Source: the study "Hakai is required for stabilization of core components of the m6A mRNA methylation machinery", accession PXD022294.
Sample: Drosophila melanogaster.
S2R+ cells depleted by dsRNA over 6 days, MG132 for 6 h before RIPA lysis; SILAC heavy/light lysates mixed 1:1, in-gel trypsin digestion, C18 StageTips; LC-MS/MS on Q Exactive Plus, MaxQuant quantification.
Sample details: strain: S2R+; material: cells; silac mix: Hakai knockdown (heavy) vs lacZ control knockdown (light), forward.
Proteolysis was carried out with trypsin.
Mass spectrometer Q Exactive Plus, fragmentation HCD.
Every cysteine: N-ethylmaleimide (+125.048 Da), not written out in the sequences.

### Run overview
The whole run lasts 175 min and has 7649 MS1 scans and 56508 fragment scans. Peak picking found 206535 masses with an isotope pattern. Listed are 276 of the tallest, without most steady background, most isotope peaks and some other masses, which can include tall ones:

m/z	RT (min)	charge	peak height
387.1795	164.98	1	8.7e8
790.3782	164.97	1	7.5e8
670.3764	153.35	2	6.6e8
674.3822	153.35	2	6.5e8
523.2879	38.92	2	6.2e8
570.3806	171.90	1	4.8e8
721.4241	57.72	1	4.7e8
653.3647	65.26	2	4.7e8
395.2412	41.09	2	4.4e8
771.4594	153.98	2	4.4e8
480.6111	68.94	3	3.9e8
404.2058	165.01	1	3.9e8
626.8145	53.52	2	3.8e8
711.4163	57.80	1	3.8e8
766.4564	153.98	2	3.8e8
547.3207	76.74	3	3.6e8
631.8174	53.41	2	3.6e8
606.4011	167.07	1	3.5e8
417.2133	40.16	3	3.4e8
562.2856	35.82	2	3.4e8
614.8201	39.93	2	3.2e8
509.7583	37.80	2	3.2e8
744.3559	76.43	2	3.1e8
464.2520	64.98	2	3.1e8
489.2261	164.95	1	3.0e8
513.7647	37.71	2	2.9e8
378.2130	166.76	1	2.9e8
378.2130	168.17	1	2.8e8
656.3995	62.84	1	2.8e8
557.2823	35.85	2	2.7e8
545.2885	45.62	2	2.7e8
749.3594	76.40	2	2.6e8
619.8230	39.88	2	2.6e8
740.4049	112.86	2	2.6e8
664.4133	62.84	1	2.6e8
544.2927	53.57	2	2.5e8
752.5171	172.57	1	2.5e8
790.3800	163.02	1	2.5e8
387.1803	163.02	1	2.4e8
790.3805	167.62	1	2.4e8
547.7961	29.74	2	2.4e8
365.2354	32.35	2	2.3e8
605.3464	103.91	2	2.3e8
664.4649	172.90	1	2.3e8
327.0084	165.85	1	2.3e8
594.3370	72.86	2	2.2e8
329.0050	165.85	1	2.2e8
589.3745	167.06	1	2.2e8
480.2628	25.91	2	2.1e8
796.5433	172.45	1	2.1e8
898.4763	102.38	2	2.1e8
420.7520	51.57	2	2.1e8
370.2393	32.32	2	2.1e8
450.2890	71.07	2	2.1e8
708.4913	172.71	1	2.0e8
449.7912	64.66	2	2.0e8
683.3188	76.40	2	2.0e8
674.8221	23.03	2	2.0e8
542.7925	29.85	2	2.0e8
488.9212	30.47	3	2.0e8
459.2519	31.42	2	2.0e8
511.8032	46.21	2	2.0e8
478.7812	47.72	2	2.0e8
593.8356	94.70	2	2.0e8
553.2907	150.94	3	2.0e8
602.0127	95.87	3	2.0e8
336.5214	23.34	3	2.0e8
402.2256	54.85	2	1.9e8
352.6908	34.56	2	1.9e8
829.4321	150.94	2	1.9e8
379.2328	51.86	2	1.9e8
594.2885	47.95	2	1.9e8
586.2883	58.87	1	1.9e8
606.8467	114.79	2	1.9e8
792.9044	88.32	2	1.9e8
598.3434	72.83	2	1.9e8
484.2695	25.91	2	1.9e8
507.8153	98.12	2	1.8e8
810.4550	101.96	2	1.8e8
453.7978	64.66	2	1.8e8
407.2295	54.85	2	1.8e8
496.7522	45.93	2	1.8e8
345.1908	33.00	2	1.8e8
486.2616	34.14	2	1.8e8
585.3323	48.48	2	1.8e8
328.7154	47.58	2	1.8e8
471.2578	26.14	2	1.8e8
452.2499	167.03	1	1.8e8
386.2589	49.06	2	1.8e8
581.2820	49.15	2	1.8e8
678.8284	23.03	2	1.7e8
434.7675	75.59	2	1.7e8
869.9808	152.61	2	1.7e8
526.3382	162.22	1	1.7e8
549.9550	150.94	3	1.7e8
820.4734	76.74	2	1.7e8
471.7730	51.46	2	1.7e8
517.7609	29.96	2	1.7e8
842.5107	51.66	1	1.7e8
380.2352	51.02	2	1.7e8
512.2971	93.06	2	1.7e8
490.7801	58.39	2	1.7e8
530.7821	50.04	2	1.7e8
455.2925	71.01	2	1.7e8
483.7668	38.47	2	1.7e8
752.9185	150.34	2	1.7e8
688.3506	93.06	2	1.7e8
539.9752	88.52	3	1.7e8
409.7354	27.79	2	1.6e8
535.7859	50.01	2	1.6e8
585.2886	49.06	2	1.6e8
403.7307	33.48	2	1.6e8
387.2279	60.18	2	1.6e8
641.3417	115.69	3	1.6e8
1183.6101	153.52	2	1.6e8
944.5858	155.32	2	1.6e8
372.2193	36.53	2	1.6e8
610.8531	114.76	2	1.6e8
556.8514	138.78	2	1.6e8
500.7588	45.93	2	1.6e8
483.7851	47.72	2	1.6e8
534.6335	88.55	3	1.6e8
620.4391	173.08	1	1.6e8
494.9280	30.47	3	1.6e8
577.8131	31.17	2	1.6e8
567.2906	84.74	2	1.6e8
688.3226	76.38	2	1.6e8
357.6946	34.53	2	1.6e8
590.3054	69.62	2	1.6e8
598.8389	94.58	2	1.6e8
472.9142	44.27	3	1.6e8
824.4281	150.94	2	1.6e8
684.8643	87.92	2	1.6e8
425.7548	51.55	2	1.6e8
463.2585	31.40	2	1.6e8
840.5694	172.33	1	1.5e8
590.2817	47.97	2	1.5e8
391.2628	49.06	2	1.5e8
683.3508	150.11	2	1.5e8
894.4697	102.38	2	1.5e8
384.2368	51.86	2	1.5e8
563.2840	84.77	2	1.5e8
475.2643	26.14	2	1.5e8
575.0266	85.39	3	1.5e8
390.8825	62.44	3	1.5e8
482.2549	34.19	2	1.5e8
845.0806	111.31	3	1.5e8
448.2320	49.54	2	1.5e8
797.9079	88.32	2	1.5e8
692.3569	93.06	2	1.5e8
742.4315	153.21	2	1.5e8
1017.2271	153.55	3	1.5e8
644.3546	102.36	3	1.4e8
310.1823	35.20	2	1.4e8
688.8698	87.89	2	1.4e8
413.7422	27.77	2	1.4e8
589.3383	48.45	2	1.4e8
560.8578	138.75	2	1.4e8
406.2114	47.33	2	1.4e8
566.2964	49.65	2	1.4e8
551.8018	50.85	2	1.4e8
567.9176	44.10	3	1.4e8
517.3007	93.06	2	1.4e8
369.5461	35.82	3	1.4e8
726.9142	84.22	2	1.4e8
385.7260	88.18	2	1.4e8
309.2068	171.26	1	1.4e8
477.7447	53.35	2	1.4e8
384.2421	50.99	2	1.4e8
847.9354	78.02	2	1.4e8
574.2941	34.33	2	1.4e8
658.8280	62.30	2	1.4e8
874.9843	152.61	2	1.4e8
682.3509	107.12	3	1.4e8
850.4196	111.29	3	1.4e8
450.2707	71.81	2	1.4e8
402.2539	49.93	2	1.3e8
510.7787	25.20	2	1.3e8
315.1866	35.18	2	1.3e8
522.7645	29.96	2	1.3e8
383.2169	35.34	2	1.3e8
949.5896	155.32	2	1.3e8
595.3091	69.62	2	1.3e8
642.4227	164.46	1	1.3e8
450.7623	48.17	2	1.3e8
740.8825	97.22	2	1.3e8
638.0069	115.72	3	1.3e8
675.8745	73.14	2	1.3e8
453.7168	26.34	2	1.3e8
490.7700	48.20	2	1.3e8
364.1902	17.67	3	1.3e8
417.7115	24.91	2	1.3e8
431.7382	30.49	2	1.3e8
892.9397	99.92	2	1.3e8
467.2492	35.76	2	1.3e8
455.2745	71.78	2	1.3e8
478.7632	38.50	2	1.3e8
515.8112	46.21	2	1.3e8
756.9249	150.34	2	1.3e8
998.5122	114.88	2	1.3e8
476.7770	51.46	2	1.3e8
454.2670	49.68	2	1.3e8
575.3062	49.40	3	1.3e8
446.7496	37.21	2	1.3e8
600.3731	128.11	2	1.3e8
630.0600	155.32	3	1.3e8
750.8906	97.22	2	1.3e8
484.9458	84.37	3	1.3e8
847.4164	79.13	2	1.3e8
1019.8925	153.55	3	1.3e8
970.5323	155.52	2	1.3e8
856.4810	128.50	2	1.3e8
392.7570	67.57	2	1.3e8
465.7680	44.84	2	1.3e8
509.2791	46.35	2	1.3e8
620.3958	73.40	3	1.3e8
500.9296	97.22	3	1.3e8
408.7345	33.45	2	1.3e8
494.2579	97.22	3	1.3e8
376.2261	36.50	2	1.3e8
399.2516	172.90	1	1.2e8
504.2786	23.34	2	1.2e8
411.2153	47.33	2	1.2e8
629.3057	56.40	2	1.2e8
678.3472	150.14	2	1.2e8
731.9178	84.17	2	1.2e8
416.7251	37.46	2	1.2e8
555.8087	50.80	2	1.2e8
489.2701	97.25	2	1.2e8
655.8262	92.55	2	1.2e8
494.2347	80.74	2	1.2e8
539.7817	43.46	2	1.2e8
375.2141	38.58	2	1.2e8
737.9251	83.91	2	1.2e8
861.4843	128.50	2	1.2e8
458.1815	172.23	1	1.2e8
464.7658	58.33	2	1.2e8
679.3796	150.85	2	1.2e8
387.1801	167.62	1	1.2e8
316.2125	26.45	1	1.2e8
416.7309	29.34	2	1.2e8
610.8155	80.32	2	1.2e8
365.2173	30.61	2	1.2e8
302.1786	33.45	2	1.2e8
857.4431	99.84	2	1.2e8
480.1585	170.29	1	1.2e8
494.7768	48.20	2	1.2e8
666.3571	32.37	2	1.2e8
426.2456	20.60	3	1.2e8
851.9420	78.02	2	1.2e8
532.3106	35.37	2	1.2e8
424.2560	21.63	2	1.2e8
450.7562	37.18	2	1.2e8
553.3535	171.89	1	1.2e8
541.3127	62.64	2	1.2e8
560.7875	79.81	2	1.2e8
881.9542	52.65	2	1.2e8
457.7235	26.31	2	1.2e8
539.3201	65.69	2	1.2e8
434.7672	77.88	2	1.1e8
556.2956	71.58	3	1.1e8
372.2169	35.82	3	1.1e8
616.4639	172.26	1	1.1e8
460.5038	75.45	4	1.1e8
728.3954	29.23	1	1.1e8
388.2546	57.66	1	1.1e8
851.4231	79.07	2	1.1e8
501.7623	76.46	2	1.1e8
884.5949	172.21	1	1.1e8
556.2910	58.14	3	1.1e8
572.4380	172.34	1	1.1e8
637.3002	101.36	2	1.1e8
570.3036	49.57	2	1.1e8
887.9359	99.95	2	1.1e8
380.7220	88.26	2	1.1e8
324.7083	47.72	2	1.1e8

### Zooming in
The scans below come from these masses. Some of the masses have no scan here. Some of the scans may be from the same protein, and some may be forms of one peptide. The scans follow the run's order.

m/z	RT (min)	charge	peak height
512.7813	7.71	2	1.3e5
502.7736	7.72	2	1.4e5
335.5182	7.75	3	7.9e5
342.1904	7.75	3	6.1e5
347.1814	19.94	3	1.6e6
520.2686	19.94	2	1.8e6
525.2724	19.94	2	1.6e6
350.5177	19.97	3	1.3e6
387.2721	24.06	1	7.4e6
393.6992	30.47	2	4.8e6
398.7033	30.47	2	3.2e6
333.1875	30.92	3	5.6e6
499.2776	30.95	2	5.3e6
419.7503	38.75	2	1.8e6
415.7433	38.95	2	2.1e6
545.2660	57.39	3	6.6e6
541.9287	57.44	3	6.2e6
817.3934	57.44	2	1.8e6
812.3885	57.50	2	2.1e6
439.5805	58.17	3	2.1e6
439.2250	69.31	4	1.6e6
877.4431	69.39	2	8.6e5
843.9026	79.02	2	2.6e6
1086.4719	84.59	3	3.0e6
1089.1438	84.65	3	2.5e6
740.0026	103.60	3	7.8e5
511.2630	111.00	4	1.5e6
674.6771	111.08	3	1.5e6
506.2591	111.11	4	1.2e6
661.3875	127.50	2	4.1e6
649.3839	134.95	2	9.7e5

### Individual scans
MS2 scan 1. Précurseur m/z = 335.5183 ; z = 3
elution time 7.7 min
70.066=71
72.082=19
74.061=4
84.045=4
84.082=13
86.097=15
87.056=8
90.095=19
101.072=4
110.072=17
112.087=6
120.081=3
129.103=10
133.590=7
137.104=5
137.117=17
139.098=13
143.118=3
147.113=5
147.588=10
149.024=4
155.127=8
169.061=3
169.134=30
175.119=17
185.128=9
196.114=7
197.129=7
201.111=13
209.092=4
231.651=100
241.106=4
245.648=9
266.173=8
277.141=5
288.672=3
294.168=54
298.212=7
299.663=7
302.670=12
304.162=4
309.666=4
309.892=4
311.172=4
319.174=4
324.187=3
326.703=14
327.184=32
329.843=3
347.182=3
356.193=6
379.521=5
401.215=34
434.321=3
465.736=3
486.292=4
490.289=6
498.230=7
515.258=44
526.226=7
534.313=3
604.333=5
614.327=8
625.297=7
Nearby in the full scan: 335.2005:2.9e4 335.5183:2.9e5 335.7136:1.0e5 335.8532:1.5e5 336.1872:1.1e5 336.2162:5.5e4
Potential peptides: {"RHPVNPER": 0.99}
From: tRNA (guanine(26)-N(2))-dimethyltransferase (Trm1, Q9VK89)
Assignments: imm(P) at 70.066, imm(V) at 72.082, imm(E-H2O) at 84.045, imm(N) at 87.056, imm(H) at 110.072, imm(R-NH3) at 112.087, b2(2+) at 147.588, internal-PV-CO at 169.134, y1 at 175.119, b3(2+) at 196.114, internal-PV at 197.129, y3(2+) at 201.111, b4(2+) at 245.648, a2 at 266.173, b2-NH3 at 277.141, b2 at 294.168, b5(2+) at 302.670, y2 at 304.162, internal-PVN at 311.172, prec-NH3(3+) at 329.843, y6(2+) at 356.193, y3 at 401.215, b4 at 490.289, y4-NH3 at 498.230, y4 at 515.258, b5 at 604.333, y5 at 614.327

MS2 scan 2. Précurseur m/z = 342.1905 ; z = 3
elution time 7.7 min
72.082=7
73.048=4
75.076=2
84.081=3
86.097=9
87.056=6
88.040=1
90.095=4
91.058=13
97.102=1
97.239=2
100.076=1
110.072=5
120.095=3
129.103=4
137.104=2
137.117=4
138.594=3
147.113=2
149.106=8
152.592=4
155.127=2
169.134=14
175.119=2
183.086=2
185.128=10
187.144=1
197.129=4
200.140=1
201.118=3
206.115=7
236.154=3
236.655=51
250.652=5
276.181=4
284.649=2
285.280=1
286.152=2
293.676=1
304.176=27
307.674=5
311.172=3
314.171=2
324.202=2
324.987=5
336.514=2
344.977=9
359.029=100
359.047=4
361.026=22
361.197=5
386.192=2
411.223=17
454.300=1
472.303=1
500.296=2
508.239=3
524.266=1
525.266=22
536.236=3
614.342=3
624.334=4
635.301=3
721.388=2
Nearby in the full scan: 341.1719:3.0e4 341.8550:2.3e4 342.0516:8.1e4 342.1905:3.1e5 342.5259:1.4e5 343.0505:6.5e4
Potential peptides: {"R[Label:13C(6)15N(4)]HPVNPER[Label:13C(6)15N(4)]": 0.99}
From: tRNA (guanine(26)-N(2))-dimethyltransferase (Trm1, Q9VK89)
Assignments: imm(V) at 72.082, imm(N) at 87.056, imm(H) at 110.072, b2(2+) at 152.592, y1 at 185.128, b3(2+) at 201.118, y3(2+) at 206.115, b4(2+) at 250.652, a2 at 276.181, b2 at 304.176, b5(2+) at 307.674, internal-PVN at 311.172, y2 at 314.171, prec-NH3(3+) at 336.514, y6(2+) at 361.197, y3 at 411.223, a4 at 472.303, b4 at 500.296, y4-NH3 at 508.239, y4 at 525.266, b5 at 614.342, y5 at 624.334, y6 at 721.388

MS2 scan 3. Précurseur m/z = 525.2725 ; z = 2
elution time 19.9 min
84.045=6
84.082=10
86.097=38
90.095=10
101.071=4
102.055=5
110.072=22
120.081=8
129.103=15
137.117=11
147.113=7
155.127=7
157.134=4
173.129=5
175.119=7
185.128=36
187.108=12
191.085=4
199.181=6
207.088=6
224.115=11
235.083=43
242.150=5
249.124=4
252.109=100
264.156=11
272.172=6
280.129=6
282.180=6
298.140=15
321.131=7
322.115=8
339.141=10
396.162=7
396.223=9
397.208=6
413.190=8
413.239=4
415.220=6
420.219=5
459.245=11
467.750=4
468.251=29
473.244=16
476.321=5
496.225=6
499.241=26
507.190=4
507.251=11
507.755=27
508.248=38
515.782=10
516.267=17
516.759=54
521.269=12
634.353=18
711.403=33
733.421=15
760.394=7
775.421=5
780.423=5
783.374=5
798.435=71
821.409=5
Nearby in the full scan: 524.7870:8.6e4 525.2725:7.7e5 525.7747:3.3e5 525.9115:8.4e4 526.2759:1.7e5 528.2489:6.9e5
Potential peptides: {"NHSGQLLDR[Label:13C(6)15N(4)]": 0.99}
From: 1,4-alpha-glucan branching enzyme (AGBE-RA, U3NIM6)
Assignments: imm(Q-NH3) at 84.045, imm(L/I) at 86.097, imm(Q) at 101.071, imm(H) at 110.072, y1 at 185.128, a2 at 224.115, b2-NH3 at 235.083, internal-QL at 242.150, b2 at 252.109, b3-H2O at 321.131, b3-NH3 at 322.115, b3 at 339.141, b4 at 396.162, y3 at 413.239, y8-H2O(2+) at 459.245, y8(2+) at 468.251, b5-NH3 at 507.190, prec-H2O(2+) at 516.267, prec-NH3(2+) at 516.759, y6 at 711.403, y7-H2O at 780.423, y7 at 798.435

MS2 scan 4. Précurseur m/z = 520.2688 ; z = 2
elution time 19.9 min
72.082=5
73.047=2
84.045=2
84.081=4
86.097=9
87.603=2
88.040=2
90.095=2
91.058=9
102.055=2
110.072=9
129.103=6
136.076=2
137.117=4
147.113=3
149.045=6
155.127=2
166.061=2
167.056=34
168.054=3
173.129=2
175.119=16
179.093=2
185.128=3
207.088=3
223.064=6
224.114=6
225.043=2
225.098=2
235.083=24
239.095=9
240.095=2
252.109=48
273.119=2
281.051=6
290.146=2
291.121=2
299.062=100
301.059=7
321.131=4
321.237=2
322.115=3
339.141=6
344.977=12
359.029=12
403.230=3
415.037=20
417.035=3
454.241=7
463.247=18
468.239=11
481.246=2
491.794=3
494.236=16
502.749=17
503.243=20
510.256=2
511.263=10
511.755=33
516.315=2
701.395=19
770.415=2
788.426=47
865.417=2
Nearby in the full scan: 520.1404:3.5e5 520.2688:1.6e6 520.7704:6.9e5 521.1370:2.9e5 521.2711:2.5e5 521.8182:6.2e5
Relative to scan 3, the neutral mass is about 10.01 Da lighter. The peaks in common include that scan's b2 and b3. Moved by the same mass, divided by the ion's charge: scan 3's y1 to 175.119, y3 to 403.230, y6 to 701.395, y7 to 788.426, y8(2+) to 463.247.
Potential peptides: {"NHSGQLLDR": 0.99}
From: 1,4-alpha-glucan branching enzyme (AGBE-RA, U3NIM6)
Assignments: imm(Q-NH3) at 84.045, imm(L/I) at 86.097, imm(D) at 88.040, imm(H) at 110.072, y1 at 175.119, internal-HS-H2O at 207.088, a2 at 224.114, internal-HS at 225.098, b2-NH3 at 235.083, b2 at 252.109, y2-NH3 at 273.119, y2 at 290.146, b3-H2O at 321.131, b3-NH3 at 322.115, b3 at 339.141, y3 at 403.230, y8-H2O(2+) at 454.241, y8(2+) at 463.247, prec-H2O(2+) at 511.263, prec-NH3(2+) at 511.755, y4 at 516.315, y6 at 701.395, y7-H2O at 770.415, y7 at 788.426, b8 at 865.417

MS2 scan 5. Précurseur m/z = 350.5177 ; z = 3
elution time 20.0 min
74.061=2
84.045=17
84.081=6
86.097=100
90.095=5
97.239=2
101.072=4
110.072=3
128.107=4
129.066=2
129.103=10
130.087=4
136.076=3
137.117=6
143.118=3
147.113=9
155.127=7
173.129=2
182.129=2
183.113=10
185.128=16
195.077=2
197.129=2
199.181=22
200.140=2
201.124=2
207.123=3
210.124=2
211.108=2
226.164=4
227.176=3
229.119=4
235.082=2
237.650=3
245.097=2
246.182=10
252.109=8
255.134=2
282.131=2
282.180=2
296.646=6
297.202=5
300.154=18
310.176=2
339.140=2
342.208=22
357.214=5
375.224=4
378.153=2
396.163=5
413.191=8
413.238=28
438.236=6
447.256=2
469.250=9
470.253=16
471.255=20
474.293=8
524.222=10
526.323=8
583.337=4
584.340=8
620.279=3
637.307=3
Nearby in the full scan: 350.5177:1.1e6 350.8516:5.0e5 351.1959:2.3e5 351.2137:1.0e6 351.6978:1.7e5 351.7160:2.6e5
The same neutral mass as scan 3, in a different charge state and at about the same time. The peaks in common include that scan's b2, b3, b4, y1 and y3.
Potential peptides: {"NHSGQLLDR[Label:13C(6)15N(4)]": 0.99}
From: 1,4-alpha-glucan branching enzyme (AGBE-RA, U3NIM6)
Assignments: imm(Q-NH3) at 84.045, imm(L/I) at 86.097, imm(Q) at 101.072, imm(H) at 110.072, y1 at 185.128, internal-LL-CO at 199.181, internal-LD-CO at 201.124, y3(2+) at 207.123, internal-LL at 227.176, internal-LD at 229.119, b2-NH3 at 235.082, b2 at 252.109, y2 at 300.154, b3 at 339.140, b4-H2O at 378.153, b4 at 396.163, y3 at 413.238, b5 at 524.222, y4 at 526.323, b6-NH3 at 620.279, b6 at 637.307

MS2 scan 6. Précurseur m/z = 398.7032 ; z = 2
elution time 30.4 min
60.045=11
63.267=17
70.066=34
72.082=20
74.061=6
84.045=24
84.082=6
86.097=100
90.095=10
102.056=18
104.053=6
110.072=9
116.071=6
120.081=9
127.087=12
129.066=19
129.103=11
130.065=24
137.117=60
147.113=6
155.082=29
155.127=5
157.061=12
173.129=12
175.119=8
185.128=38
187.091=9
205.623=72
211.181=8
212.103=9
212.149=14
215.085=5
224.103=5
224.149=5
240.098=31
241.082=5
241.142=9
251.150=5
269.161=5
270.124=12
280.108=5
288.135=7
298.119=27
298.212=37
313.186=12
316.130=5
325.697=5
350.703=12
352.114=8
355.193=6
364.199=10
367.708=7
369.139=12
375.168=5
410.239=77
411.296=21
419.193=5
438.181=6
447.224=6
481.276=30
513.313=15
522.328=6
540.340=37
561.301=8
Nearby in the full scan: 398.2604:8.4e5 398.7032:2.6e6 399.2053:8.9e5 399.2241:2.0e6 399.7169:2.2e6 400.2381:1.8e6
Potential peptides: {"EWAPGAR[Label:13C(6)15N(4)]": 0.95}
From: 1,4-alpha-glucan branching enzyme (AGBE-RA, U3NIM6)
Assignments: imm(P) at 70.066, imm(E-H2O) at 84.045, a1 at 102.056, y1 at 185.128, y4(2+) at 205.623, y5(2+) at 241.142, a2 at 288.135, b2-H2O at 298.119, y3 at 313.186, b2 at 316.130, y4 at 410.239, y5 at 481.276

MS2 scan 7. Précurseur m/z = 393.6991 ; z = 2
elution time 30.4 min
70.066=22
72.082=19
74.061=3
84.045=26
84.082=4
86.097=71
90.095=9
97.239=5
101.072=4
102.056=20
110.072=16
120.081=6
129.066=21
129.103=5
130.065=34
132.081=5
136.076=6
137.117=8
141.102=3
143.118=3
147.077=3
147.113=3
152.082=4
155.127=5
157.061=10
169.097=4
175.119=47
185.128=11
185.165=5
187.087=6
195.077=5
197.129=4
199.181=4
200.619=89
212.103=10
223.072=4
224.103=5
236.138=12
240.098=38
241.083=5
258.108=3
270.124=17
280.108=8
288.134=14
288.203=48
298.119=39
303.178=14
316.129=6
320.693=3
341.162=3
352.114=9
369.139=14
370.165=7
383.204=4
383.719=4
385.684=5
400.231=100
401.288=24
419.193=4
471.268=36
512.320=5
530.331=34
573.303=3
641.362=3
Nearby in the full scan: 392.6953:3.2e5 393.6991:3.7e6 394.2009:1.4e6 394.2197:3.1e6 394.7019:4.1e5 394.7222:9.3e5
Compared with scan 6, this peptide measures about 10.01 Da lighter. Shared peaks include scan 6's b2. Shifted by that mass, divided by the ion's charge: that scan's y1 to 175.119, y3 to 303.178, y4 to 400.231, y4(2+) to 200.619, y5 to 471.268.
Potential peptides: {"EWAPGAR": 0.80, "something unlisted": 0.20}
From: 1,4-alpha-glucan branching enzyme (AGBE-RA, U3NIM6), if the peptide is right
Assignments: imm(P) at 70.066, imm(E-H2O) at 84.045, internal-GA-CO at 101.072, a1 at 102.056, internal-GA at 129.066, internal-AP-CO at 141.102, internal-AP at 169.097, y1 at 175.119, y4(2+) at 200.619, y5(2+) at 236.138, a2 at 288.134, b2-H2O at 298.119, y3 at 303.178, b2 at 316.129, y4-NH3 at 383.204, y4 at 400.231, y5 at 471.268

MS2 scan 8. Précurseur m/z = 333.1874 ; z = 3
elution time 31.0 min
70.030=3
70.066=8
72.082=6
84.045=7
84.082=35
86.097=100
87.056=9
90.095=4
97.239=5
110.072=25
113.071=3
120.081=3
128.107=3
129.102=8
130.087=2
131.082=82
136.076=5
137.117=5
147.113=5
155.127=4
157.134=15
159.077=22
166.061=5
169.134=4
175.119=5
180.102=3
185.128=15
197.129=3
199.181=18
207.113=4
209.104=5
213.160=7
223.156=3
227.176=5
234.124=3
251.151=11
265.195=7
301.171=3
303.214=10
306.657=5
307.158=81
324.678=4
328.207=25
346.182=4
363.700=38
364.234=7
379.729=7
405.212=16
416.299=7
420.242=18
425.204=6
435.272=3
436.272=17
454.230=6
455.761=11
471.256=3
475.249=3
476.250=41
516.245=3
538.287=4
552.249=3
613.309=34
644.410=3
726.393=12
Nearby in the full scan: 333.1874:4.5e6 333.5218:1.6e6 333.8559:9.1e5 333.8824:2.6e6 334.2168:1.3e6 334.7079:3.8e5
Potential peptides: {"SAILHAGYR[Label:13C(6)15N(4)]": 0.99}
From: tRNA (guanine(26)-N(2))-dimethyltransferase (Trm1, Q9VK89)
Assignments: imm(L/I) at 86.097, imm(H) at 110.072, a2 at 131.082, imm(Y) at 136.076, b2 at 159.077, y1 at 185.128, internal-IL-CO at 199.181, internal-HA at 209.104, internal-LH-CO at 223.156, internal-IL at 227.176, internal-LH at 251.151, y5(2+) at 307.158, y6(2+) at 363.700, internal-ILH at 364.234, y3 at 405.212, y7(2+) at 420.242, internal-AILH at 435.272, y8(2+) at 455.761, y4 at 476.250, y5 at 613.309, y6 at 726.393

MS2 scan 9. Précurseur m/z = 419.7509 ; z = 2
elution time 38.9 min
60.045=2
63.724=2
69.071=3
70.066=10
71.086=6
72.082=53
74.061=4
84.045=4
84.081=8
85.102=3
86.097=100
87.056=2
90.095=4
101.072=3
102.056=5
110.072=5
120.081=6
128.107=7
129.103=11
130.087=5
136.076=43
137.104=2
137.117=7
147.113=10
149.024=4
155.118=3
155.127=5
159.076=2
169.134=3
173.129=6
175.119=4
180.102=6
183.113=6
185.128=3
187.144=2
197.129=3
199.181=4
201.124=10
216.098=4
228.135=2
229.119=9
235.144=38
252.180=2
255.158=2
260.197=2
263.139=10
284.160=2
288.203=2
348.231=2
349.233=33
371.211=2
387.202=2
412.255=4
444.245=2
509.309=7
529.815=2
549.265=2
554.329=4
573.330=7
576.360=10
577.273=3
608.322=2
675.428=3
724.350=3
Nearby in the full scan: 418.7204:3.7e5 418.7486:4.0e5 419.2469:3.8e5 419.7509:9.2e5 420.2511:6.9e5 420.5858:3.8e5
Potential peptides: {"YVVQPPK[Label:13C(6)15N(2)]": 0.60, "something unlisted": 0.40}
From: 1,4-alpha-glucan branching enzyme (AGBE-RA, U3NIM6), if the peptide is right
Assignments: imm(P) at 70.066, imm(V) at 72.082, imm(Q-NH3) at 84.045, imm(Q) at 101.072, imm(Y) at 136.076, y1-H2O at 137.117, y1 at 155.127, a2 at 235.144, y2 at 252.180, b2 at 263.139, y3 at 349.233, y5 at 576.360, y6 at 675.428

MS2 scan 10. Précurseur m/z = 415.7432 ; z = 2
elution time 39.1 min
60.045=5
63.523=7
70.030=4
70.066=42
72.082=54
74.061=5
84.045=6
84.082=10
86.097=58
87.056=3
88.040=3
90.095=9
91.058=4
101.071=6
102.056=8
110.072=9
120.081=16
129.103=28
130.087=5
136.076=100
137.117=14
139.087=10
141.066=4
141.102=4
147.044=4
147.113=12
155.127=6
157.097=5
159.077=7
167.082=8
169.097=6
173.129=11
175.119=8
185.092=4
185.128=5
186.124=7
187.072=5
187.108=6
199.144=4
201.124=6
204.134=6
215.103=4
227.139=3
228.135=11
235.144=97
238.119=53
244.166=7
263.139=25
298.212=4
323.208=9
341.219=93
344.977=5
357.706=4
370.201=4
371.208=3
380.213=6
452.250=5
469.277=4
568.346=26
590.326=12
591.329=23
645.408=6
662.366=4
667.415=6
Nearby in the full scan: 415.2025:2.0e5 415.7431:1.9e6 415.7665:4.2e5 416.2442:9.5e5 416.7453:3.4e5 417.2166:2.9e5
Potential peptides: {"YVVQPPK": 0.99}
From: 1,4-alpha-glucan branching enzyme (AGBE-RA, U3NIM6)
Assignments: imm(P) at 70.066, imm(V) at 72.082, imm(Q-NH3) at 84.045, imm(K-NH3) at 84.082, imm(Q) at 101.071, y1-H2O at 129.103, y1-NH3 at 130.087, imm(Y) at 136.076, y1 at 147.113, internal-VV at 199.144, y2-NH3 at 227.139, internal-VQ at 228.135, y4(2+) at 235.144, y2 at 244.166, b2 at 263.139, y3-H2O at 323.208, y3 at 341.219, y4-NH3 at 452.250, y4 at 469.277, y5 at 568.346, y6 at 667.415

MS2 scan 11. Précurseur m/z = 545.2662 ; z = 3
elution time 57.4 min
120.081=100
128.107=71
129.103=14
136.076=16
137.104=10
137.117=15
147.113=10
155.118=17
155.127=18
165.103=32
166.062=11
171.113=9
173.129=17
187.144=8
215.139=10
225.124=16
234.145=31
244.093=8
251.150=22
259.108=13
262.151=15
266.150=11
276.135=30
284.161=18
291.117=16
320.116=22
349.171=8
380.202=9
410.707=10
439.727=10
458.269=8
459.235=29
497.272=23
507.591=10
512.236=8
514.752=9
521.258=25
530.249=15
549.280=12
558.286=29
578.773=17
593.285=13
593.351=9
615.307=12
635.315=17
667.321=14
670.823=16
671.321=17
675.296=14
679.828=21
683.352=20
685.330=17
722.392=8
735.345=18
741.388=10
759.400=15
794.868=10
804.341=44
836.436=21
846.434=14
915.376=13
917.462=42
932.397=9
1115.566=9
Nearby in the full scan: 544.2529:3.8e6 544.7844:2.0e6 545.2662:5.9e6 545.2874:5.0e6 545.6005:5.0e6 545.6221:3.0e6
Potential peptides: {"FQENPTPHWGPGTR[Label:13C(6)15N(4)]": 0.99}
From: tRNA (guanine(26)-N(2))-dimethyltransferase (Trm1, Q9VK89)
Assignments: imm(F) at 120.081, b2-NH3 at 259.108, b2 at 276.135, y7(2+) at 410.707, y8(2+) at 459.235, y5 at 497.272, y10-H2O(2+) at 549.280, y10(2+) at 558.286, y11(2+) at 615.307, y12-H2O(2+) at 670.823, y12-NH3(2+) at 671.321, y12(2+) at 679.828, y6 at 683.352, y13-NH3(2+) at 735.345, y8 at 917.462, y10 at 1115.566

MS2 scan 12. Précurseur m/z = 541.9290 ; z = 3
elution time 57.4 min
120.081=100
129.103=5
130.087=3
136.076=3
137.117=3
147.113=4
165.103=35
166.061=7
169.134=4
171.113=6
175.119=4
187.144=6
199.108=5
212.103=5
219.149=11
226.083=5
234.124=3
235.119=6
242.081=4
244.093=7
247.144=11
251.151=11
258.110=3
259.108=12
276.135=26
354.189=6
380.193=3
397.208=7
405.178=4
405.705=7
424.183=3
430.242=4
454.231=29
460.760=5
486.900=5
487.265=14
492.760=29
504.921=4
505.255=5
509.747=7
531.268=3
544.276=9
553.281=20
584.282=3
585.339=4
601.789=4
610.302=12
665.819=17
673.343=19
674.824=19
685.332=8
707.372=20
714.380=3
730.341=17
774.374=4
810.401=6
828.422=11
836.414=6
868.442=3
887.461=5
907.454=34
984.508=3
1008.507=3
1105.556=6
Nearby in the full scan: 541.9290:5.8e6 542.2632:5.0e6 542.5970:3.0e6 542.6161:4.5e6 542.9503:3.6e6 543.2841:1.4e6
Against scan 11, this peptide measures about 10.01 Da lighter. Recurring here: that scan's b2. Shifted by that mass, divided by the ion's charge: scan 11's y5 to 487.265, y6 to 673.343, y7(2+) to 405.705, y8 to 907.454, y8(2+) to 454.231.
Potential peptides: {"FQENPTPHWGPGTR": 0.99}
From: tRNA (guanine(26)-N(2))-dimethyltransferase (Trm1, Q9VK89)
Assignments: imm(F) at 120.081, internal-PT-CO at 171.113, y1 at 175.119, internal-PT at 199.108, internal-NP at 212.103, internal-EN-H2O at 226.083, internal-PH at 235.119, internal-EN at 244.093, internal-QE at 258.110, b2-NH3 at 259.108, b2 at 276.135, b3 at 405.178, y7(2+) at 405.705, y4 at 430.242, y8(2+) at 454.231, y5 at 487.265, y10-H2O(2+) at 544.276, y10(2+) at 553.281, y11-NH3(2+) at 601.789, y11(2+) at 610.302, y12-H2O(2+) at 665.819, y6 at 673.343, y12(2+) at 674.824, y13-NH3(2+) at 730.341, y7 at 810.401, y8 at 907.454, y9 at 1008.507, y10 at 1105.556
Probably co-isolated: IHEGFTLNETHLSK, 3+, precursor 542.62. Ions: y1 at 147.113, b2 at 251.151, b3 at 380.193, b5 at 584.282, y5 at 585.339, b6 at 685.332, y6 at 714.380, y7 at 828.422

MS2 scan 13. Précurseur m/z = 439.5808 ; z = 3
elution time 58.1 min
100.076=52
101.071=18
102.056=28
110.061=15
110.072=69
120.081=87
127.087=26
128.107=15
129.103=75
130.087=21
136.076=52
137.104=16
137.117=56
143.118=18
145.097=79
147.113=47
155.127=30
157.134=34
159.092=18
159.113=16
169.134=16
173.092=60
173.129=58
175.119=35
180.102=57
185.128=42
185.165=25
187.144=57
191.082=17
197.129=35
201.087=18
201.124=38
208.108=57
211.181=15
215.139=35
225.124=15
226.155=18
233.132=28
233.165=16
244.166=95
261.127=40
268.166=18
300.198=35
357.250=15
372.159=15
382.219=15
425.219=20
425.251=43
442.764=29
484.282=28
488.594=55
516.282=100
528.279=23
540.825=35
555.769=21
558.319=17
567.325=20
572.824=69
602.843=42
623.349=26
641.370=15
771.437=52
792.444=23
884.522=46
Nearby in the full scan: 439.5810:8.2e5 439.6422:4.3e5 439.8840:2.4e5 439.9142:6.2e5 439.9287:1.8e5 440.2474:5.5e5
Potential peptides: {"ATIM[Oxidation]IGDNKLPK": 0.99}
From: tRNA (guanine(26)-N(2))-dimethyltransferase (Trm1, Q9VK89)
Assignments: y1-H2O at 129.103, y1-NH3 at 130.087, a2 at 145.097, y1 at 147.113, b2 at 173.092, y2-H2O at 226.155, y2 at 244.166, b3-H2O at 268.166, y5(2+) at 300.198, y3 at 357.250, y10(3+) at 382.219, y8(2+) at 442.764, y9-CH4SO(2+) at 484.282, y9(2+) at 516.282, y10-CH4SO(2+) at 540.825, y10(2+) at 572.824, y11(2+) at 623.349, y7 at 771.437, y8 at 884.522

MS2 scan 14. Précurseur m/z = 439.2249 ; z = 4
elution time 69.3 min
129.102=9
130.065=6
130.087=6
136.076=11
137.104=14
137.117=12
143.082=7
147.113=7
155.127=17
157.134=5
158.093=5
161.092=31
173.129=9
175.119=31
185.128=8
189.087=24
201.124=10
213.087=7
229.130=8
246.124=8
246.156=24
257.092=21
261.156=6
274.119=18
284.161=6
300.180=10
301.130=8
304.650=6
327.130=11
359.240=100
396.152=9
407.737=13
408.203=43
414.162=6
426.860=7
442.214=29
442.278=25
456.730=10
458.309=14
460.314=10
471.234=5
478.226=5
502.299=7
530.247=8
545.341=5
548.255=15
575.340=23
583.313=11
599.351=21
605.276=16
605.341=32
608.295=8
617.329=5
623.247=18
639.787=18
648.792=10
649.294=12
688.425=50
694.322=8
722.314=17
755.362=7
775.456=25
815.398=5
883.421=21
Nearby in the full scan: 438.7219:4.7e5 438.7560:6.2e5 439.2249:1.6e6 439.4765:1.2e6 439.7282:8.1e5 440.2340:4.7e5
Potential peptides: {"HYGLHFQPDNSVIAR": 0.99}
From: 1,4-alpha-glucan branching enzyme (AGBE-RA, U3NIM6)
Assignments: imm(Y) at 136.076, y1-NH3 at 158.093, y1 at 175.119, y2-NH3 at 229.130, y2 at 246.156, b2 at 301.130, b5(2+) at 304.650, internal-PDN at 327.130, y3 at 359.240, internal-PDNS at 414.162, b7(2+) at 442.214, y4 at 458.309, b4 at 471.234, y5 at 545.341, b9(2+) at 548.255, b10(2+) at 605.276, b5 at 608.295, b11-H2O(2+) at 639.787, b11(2+) at 648.792, b11(2+) 13C at 649.294, b6 at 755.362, b7 at 883.421
Probably co-isolated: TSLDLSIK, 2+, precursor 438.76. Ions: y1 at 147.113, b2 at 189.087, y4 at 460.314, y5 at 575.340, y6 at 688.425, y7 at 775.456

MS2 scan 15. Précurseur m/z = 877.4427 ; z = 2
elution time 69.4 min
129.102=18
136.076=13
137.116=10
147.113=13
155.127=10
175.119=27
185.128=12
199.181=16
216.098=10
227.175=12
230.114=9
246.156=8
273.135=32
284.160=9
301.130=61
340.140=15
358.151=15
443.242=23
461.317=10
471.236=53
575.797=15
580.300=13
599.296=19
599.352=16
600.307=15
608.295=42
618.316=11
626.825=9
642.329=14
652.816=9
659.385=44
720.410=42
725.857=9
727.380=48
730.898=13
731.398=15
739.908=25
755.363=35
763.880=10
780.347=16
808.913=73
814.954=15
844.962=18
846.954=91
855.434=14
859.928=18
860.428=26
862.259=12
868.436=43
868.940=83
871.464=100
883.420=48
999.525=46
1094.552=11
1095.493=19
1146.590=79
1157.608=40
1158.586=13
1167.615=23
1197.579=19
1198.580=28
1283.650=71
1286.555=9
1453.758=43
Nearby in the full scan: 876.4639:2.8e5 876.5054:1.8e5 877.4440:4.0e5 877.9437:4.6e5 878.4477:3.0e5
The same neutral mass as scan 14, at another charge and at about the same time. Shared peaks include that scan's b2, b4, b5, b6, b7, y1 and y2.
Potential peptides: {"HYGLHFQPDNSVIAR": 0.99}
From: 1,4-alpha-glucan branching enzyme (AGBE-RA, U3NIM6)
Assignments: imm(Y) at 136.076, y1 at 175.119, internal-IA at 185.128, y2 at 246.156, a2 at 273.135, b2 at 301.130, b3-H2O at 340.140, b3 at 358.151, a4 at 443.242, b4 at 471.236, a5 at 580.300, b5 at 608.295, y11(2+) at 642.329, y6 at 659.385, y13(2+) at 727.380, b6 at 755.363, y14(2+) at 808.913, prec-H2O(2+) at 868.436, prec-H2O(2+) 13C at 868.940, y8 at 871.464, b7 at 883.420, y9 at 999.525, b9 at 1095.493, y10 at 1146.590, y11 at 1283.650, y13 at 1453.758

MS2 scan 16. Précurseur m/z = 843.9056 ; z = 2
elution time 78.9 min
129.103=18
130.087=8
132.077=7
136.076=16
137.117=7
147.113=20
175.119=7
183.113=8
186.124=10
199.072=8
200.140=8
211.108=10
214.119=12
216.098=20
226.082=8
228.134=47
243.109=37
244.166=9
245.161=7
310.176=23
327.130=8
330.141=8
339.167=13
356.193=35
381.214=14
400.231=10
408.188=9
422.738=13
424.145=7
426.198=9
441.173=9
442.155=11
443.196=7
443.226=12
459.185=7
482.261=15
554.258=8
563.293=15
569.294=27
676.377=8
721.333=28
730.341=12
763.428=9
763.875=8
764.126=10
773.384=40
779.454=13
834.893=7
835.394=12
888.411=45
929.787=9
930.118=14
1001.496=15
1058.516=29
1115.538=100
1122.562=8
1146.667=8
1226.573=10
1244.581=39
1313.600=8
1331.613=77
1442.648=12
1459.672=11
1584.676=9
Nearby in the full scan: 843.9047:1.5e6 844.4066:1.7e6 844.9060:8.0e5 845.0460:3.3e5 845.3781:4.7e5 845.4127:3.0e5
Potential peptides: {"INQSEGGLDGFSTAYK": 0.99}
From: 1,4-alpha-glucan branching enzyme (AGBE-RA, U3NIM6)
Assignments: y1-H2O at 129.103, y1-NH3 at 130.087, imm(Y) at 136.076, y1 at 147.113, a2 at 200.140, b2-NH3 at 211.108, internal-QS at 216.098, b2 at 228.134, internal-NQ at 243.109, y2 at 310.176, internal-NQS at 330.141, b3-NH3 at 339.167, b3 at 356.193, y3 at 381.214, b4-NH3 at 426.198, b4 at 443.226, internal-NQSE at 459.185, y4 at 482.261, b5-H2O at 554.258, y5 at 569.294, y14-H2O(2+) at 721.333, y14(2+) at 730.341, y7 at 773.384, prec-H2O(2+) at 834.893, prec-NH3(2+) at 835.394, y8 at 888.411, y9 at 1001.496, y10 at 1058.516, y11 at 1115.538, y12-H2O at 1226.573, y12 at 1244.581, y13-H2O at 1313.600, y13 at 1331.613, y14-NH3 at 1442.648, y14 at 1459.672

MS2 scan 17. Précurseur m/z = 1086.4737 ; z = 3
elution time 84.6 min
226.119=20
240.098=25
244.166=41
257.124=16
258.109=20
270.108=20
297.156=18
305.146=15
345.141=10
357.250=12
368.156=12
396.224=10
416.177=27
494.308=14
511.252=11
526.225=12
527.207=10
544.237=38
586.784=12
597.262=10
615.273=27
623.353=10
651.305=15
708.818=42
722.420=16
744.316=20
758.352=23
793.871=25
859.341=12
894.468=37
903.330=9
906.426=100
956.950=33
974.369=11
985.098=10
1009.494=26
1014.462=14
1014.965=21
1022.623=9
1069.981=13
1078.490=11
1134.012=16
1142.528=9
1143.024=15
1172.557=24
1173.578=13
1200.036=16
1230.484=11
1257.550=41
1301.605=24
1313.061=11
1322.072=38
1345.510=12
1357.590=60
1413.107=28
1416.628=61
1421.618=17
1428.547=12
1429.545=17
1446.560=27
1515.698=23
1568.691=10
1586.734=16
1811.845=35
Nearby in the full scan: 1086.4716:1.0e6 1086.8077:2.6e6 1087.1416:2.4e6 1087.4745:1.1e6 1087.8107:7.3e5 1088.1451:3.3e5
Potential peptides: {"ASEQQAEDDQQDTPQAVDEYDGDVEHLPK": 0.99}
From: tRNA (guanine(26)-N(2))-dimethyltransferase (Trm1, Q9VK89)
Assignments: internal-PQ at 226.119, internal-EQ-H2O at 240.098, y2 at 244.166, internal-QQ at 257.124, internal-EQ at 258.109, b3-H2O at 270.108, internal-PQA at 297.156, internal-SEQ at 345.141, y3 at 357.250, internal-PQAV at 396.224, b4 at 416.177, y4 at 494.308, internal-PQAVD at 511.252, b5-H2O at 526.225, b5-NH3 at 527.207, b5 at 544.237, y10(2+) at 586.784, b6-H2O at 597.262, b6 at 615.273, y5 at 623.353, y11(2+) at 651.305, y12(2+) at 708.818, y6 at 722.420, b7 at 744.316, y13(2+) at 758.352, y14(2+) at 793.871, b8 at 859.341, y8 at 894.468, y16(2+) at 906.426, y17(2+) at 956.950, b9 at 974.369, y9 at 1009.494, y18(2+) at 1014.462, y18(2+) 13C at 1014.965, y19-NH3(2+) at 1069.981, y19(2+) at 1078.490, y20-NH3(2+) at 1134.012, y20(2+) at 1142.528, y20(2+) 13C at 1143.024, y10 at 1172.557, y21(2+) at 1200.036, b11 at 1230.484, y22(2+) at 1257.550, y11 at 1301.605, y23-H2O(2+) at 1313.061, y23(2+) at 1322.072, b12 at 1345.510, y24(2+) at 1357.590, y25-NH3(2+) at 1413.107, y12 at 1416.628, y25(2+) at 1421.618, b13-H2O at 1428.547, b13-NH3 at 1429.545, b13 at 1446.560, y13 at 1515.698, y14 at 1586.734, y16 at 1811.845

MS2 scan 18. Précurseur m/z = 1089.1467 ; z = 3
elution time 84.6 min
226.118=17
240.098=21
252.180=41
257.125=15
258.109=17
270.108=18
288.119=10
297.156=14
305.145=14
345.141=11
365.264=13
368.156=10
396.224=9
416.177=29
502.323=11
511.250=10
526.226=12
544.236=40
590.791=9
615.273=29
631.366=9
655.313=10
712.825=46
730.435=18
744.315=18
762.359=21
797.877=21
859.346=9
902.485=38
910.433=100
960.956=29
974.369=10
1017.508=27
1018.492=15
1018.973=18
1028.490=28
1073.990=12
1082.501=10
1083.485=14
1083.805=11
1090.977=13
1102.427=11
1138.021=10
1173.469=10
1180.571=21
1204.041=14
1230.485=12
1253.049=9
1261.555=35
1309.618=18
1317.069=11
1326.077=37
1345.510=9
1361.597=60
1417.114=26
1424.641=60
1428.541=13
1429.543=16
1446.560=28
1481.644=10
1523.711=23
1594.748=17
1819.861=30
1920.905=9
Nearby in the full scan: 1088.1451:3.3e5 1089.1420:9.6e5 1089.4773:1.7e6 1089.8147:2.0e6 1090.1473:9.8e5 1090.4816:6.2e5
Against scan 17, the neutral mass is about 8.02 Da heavier. Shared peaks include that scan's b5, b6, b7, b8, b9, b11, b12 and b13. Moved by the same mass: scan 17's y2 to 252.180, y3 to 365.264, y4 to 502.323, y5 to 631.366, y6 to 730.435.
Potential peptides: {"ASEQQAEDDQQDTPQAVDEYDGDVEHLPK[Label:13C(6)15N(2)]": 0.99}
From: tRNA (guanine(26)-N(2))-dimethyltransferase (Trm1, Q9VK89)
Assignments: internal-PQ at 226.118, internal-EQ-H2O at 240.098, y2 at 252.180, internal-QQ at 257.125, internal-EQ at 258.109, b3-H2O at 270.108, b3 at 288.119, internal-PQA at 297.156, internal-SEQ at 345.141, y3 at 365.264, internal-PQAV at 396.224, b4 at 416.177, y4 at 502.323, internal-PQAVD at 511.250, b5-H2O at 526.226, b5 at 544.236, y10(2+) at 590.791, b6 at 615.273, y5 at 631.366, y11(2+) at 655.313, y12(2+) at 712.825, y6 at 730.435, b7 at 744.315, y13(2+) at 762.359, y14(2+) at 797.877, b8 at 859.346, y8 at 902.485, y16(2+) at 910.433, y17(2+) at 960.956, b9 at 974.369, y9 at 1017.508, y19-NH3(2+) at 1073.990, y19(2+) at 1082.501, b10 at 1102.427, y20-NH3(2+) at 1138.021, y10 at 1180.571, y21(2+) at 1204.041, b11 at 1230.485, y22-NH3(2+) at 1253.049, y22(2+) at 1261.555, y11 at 1309.618, y23-H2O(2+) at 1317.069, y23(2+) at 1326.077, b12 at 1345.510, y24(2+) at 1361.597, y25-NH3(2+) at 1417.114, y12 at 1424.641, b13-H2O at 1428.541, b13-NH3 at 1429.543, b13 at 1446.560, y13 at 1523.711, y14 at 1594.748, y16 at 1819.861, y17 at 1920.905

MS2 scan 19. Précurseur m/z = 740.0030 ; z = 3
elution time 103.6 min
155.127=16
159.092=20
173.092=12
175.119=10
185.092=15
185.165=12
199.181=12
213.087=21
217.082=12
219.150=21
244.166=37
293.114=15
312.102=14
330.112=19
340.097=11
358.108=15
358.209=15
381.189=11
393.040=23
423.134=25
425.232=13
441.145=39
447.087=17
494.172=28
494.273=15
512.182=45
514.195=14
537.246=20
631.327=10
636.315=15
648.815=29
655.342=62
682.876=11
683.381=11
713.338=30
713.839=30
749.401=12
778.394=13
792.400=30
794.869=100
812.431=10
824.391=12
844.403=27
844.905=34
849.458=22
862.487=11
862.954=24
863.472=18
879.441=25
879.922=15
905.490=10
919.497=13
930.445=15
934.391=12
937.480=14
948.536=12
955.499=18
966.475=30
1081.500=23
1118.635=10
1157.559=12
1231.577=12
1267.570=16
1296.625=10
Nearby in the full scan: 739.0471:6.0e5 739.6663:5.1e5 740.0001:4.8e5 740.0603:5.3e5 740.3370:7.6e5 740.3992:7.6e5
Potential peptides: {"ECTAVYEFDELHPEANPK selected as M+1": 0.99}
From: tRNA (guanine(26)-N(2))-dimethyltransferase (Trm1, Q9VK89)
Assignments: y2 at 244.166, a2 at 330.112, b2-H2O at 340.097, b2 at 358.108, y3 at 358.209, b3-H2O at 441.145, b4-H2O at 512.182, y11(2+) at 648.815, y6 at 655.342, y12(2+) at 713.338, y12(2+) 13C at 713.839, y7 at 792.400, y13(2+) at 794.869, y14(2+) at 844.403, y14(2+) 13C at 844.905, y15(2+) at 879.922, y8 at 905.490, y16(2+) at 930.445, y11 at 1296.625

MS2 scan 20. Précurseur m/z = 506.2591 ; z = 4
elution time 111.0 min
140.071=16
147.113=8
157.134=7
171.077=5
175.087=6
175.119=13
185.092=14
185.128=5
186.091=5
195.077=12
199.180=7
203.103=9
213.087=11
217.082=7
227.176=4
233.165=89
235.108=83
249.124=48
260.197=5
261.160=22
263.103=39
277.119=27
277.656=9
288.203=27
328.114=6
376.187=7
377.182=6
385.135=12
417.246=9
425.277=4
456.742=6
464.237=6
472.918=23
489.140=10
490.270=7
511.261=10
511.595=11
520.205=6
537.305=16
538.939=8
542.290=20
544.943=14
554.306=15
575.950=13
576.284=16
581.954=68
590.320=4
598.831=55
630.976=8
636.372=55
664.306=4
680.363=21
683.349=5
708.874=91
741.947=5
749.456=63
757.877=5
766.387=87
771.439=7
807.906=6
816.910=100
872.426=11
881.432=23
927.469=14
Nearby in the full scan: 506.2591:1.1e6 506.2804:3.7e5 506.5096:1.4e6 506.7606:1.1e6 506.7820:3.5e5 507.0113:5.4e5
Potential peptides: {"LFETDGYLRPFEHEIR": 0.99}
From: 1,4-alpha-glucan branching enzyme (AGBE-RA, U3NIM6)
Assignments: y1 at 175.119, internal-TD at 217.082, a2 at 233.165, internal-FE-CO at 249.124, b2 at 261.160, internal-FE at 277.119, y4(2+) at 277.656, y2 at 288.203, y3 at 417.246, y7(2+) at 464.237, y11(3+) at 472.918, y12(3+) at 511.261, y12(3+) 13C at 511.595, y8(2+) at 542.290, y13(3+) at 544.943, y4 at 554.306, y9-NH3(2+) at 590.320, y9(2+) at 598.831, y10(2+) at 680.363, y5 at 683.349, y11(2+) at 708.874, y12-NH3(2+) at 757.877, y12(2+) at 766.387, y13-H2O(2+) at 807.906, y13(2+) at 816.910, y14-H2O(2+) at 872.426, y14(2+) at 881.432, y7 at 927.469

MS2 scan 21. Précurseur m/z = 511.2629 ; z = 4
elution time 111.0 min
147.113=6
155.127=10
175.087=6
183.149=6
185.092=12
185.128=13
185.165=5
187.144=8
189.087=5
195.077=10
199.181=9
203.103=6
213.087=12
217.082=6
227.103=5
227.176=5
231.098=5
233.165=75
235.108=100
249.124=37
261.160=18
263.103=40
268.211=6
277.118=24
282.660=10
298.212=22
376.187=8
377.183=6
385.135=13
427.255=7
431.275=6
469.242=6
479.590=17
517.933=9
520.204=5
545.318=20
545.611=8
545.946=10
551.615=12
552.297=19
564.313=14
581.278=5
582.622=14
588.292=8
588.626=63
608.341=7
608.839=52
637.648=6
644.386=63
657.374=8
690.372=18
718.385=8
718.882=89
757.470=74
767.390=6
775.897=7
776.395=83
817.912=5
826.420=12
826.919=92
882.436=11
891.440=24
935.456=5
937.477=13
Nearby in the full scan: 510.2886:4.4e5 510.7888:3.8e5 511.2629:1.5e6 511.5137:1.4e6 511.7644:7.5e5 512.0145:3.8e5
Relative to scan 20, this peptide measures about 20.02 Da heavier. Shared peaks include that scan's b2. Shifted by that mass, divided by the ion's charge: that scan's y8(2+) to 552.297, y9(2+) to 608.839, y10(2+) to 690.372, y11(2+) to 718.882, y11(3+) to 479.590.
Potential peptides: {"LFETDGYLR[Label:13C(6)15N(4)]PFEHEIR[Label:13C(6)15N(4)]": 0.99}
From: 1,4-alpha-glucan branching enzyme (AGBE-RA, U3NIM6)
Assignments: y1 at 185.128, internal-TD-CO at 189.087, internal-ET-CO at 203.103, internal-ET-H2O at 213.087, internal-TD at 217.082, internal-ET at 231.098, a2 at 233.165, internal-FE-CO at 249.124, b2 at 261.160, internal-FE at 277.118, y4(2+) at 282.660, y2 at 298.212, y3 at 427.255, y7(2+) at 469.242, y11(3+) at 479.590, y12(3+) at 517.933, y13(3+) at 551.615, y8(2+) at 552.297, y4 at 564.313, y9(2+) at 608.839, y10(2+) at 690.372, y11(2+) at 718.882, y12-H2O(2+) at 767.390, y12(2+) at 776.395, y13-H2O(2+) at 817.912, y13(2+) at 826.919, y14-H2O(2+) at 882.436, y14(2+) at 891.440, y7 at 937.477

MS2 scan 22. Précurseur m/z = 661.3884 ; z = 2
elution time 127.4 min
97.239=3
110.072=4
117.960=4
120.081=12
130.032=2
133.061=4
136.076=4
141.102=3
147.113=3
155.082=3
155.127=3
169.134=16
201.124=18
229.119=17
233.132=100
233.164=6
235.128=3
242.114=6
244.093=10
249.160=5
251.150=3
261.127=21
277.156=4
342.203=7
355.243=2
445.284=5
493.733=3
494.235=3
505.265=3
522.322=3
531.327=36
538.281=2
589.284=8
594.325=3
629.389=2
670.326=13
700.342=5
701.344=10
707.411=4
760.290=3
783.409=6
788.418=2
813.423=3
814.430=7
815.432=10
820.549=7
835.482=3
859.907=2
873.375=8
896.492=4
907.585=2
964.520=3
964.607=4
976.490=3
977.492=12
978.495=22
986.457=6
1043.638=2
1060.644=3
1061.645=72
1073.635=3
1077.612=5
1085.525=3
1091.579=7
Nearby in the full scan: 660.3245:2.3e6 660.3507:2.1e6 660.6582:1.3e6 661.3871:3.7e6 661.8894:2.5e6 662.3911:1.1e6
Potential peptides: {"M[Oxidation]IPGSPLAAILSK[Label:13C(6)15N(2)]": 0.99}
From: tRNA (guanine(26)-N(2))-dimethyltransferase (Trm1, Q9VK89)
Assignments: internal-PG at 155.082, y1 at 155.127, internal-LS at 201.124, a2 at 233.132, internal-PGS at 242.114, b2 at 261.127, y3 at 355.243, y9-H2O(2+) at 445.284, y11-H2O(2+) at 522.322, y11(2+) at 531.327, prec-CH4SO(2+) at 629.389, b8 at 783.409, y11-H2O at 1043.638, y11 at 1061.645

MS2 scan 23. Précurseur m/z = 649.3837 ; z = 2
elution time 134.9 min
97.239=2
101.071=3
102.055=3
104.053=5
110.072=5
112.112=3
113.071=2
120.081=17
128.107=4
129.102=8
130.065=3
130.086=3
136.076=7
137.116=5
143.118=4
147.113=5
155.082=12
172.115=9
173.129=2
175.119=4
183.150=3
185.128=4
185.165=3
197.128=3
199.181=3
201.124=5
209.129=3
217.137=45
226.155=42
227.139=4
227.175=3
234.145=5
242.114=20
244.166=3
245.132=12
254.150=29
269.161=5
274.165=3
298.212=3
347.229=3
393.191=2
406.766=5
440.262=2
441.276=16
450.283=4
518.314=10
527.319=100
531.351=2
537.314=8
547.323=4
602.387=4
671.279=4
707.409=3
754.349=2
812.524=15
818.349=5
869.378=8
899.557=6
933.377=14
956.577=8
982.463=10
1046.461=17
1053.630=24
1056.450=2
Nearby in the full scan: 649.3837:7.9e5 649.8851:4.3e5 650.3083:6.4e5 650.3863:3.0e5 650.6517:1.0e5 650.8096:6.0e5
Potential peptides: {"MIPGSPLAAILSK": 0.99}
From: tRNA (guanine(26)-N(2))-dimethyltransferase (Trm1, Q9VK89)
Assignments: imm(M) at 104.053, y1-H2O at 129.102, y1-NH3 at 130.086, y1 at 147.113, internal-PG at 155.082, internal-LS-CO at 173.129, internal-LA at 185.128, internal-IL-CO at 199.181, internal-LS at 201.124, a2 at 217.137, internal-IL at 227.175, y2 at 234.145, internal-PGS at 242.114, b2 at 245.132, internal-AIL at 298.212, y3 at 347.229, y8(2+) at 406.766, y9-H2O(2+) at 441.276, y9(2+) at 450.283, y11-H2O(2+) at 518.314, y11(2+) at 527.319, y5 at 531.351, y6 at 602.387, y8 at 812.524, y9 at 899.557, y10 at 956.577, y11 at 1053.630

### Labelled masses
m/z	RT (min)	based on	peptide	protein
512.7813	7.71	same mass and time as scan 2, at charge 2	R[Label:13C(6)15N(4)]HPVNPER[Label:13C(6)15N(4)]	Trm1
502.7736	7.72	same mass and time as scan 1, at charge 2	RHPVNPER	Trm1
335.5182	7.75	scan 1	RHPVNPER	Trm1
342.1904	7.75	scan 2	R[Label:13C(6)15N(4)]HPVNPER[Label:13C(6)15N(4)]	Trm1
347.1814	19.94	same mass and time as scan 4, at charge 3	NHSGQLLDR	AGBE-RA
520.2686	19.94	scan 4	NHSGQLLDR	AGBE-RA
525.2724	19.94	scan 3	NHSGQLLDR[Label:13C(6)15N(4)]	AGBE-RA
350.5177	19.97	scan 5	NHSGQLLDR[Label:13C(6)15N(4)]	AGBE-RA
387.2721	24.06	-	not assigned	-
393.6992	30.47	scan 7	EWAPGAR (uncertain)	AGBE-RA, if the peptide is right
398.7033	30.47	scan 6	EWAPGAR[Label:13C(6)15N(4)]	AGBE-RA
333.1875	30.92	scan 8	SAILHAGYR[Label:13C(6)15N(4)]	Trm1
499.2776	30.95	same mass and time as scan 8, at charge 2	SAILHAGYR[Label:13C(6)15N(4)]	Trm1
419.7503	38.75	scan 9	YVVQPPK[Label:13C(6)15N(2)] (uncertain)	AGBE-RA, if the peptide is right
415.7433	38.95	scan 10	YVVQPPK	AGBE-RA
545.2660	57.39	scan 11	FQENPTPHWGPGTR[Label:13C(6)15N(4)]	Trm1
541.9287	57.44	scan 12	FQENPTPHWGPGTR	Trm1
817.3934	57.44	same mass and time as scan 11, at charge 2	FQENPTPHWGPGTR[Label:13C(6)15N(4)]	Trm1
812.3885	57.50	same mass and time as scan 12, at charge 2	FQENPTPHWGPGTR	Trm1
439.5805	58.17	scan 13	ATIM[Oxidation]IGDNKLPK	Trm1
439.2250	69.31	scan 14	HYGLHFQPDNSVIAR	AGBE-RA
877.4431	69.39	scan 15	HYGLHFQPDNSVIAR	AGBE-RA
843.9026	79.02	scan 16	INQSEGGLDGFSTAYK	AGBE-RA
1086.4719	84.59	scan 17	ASEQQAEDDQQDTPQAVDEYDGDVEHLPK	Trm1
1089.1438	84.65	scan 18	ASEQQAEDDQQDTPQAVDEYDGDVEHLPK[Label:13C(6)15N(2)]	Trm1
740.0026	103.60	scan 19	ECTAVYEFDELHPEANPK selected as M+1	Trm1
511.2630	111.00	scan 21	LFETDGYLR[Label:13C(6)15N(4)]PFEHEIR[Label:13C(6)15N(4)]	AGBE-RA
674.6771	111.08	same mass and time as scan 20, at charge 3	LFETDGYLRPFEHEIR	AGBE-RA
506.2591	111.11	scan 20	LFETDGYLRPFEHEIR	AGBE-RA
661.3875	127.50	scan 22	M[Oxidation]IPGSPLAAILSK[Label:13C(6)15N(2)]	Trm1
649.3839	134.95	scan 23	MIPGSPLAAILSK	Trm1

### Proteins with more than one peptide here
- Scans 1, 2, 8, 11, 12, 13, 17, 18, 19, 22 and 23: 7 peptides of tRNA (guanine(26)-N(2))-dimethyltransferase (Trm1, Q9VK89). These scans cover residues 419-427, 457-495, 504-529 and 542-570 of its 578 residues.
- Scans 3, 4, 5, 6, 10, 14, 15, 16, 20 and 21: 6 peptides of 1,4-alpha-glucan branching enzyme (AGBE-RA, U3NIM6). These scans cover residues 49-64, 77-114, 166-174 and 181-187 of its 724 residues. Scans 7 and 9 may belong here too.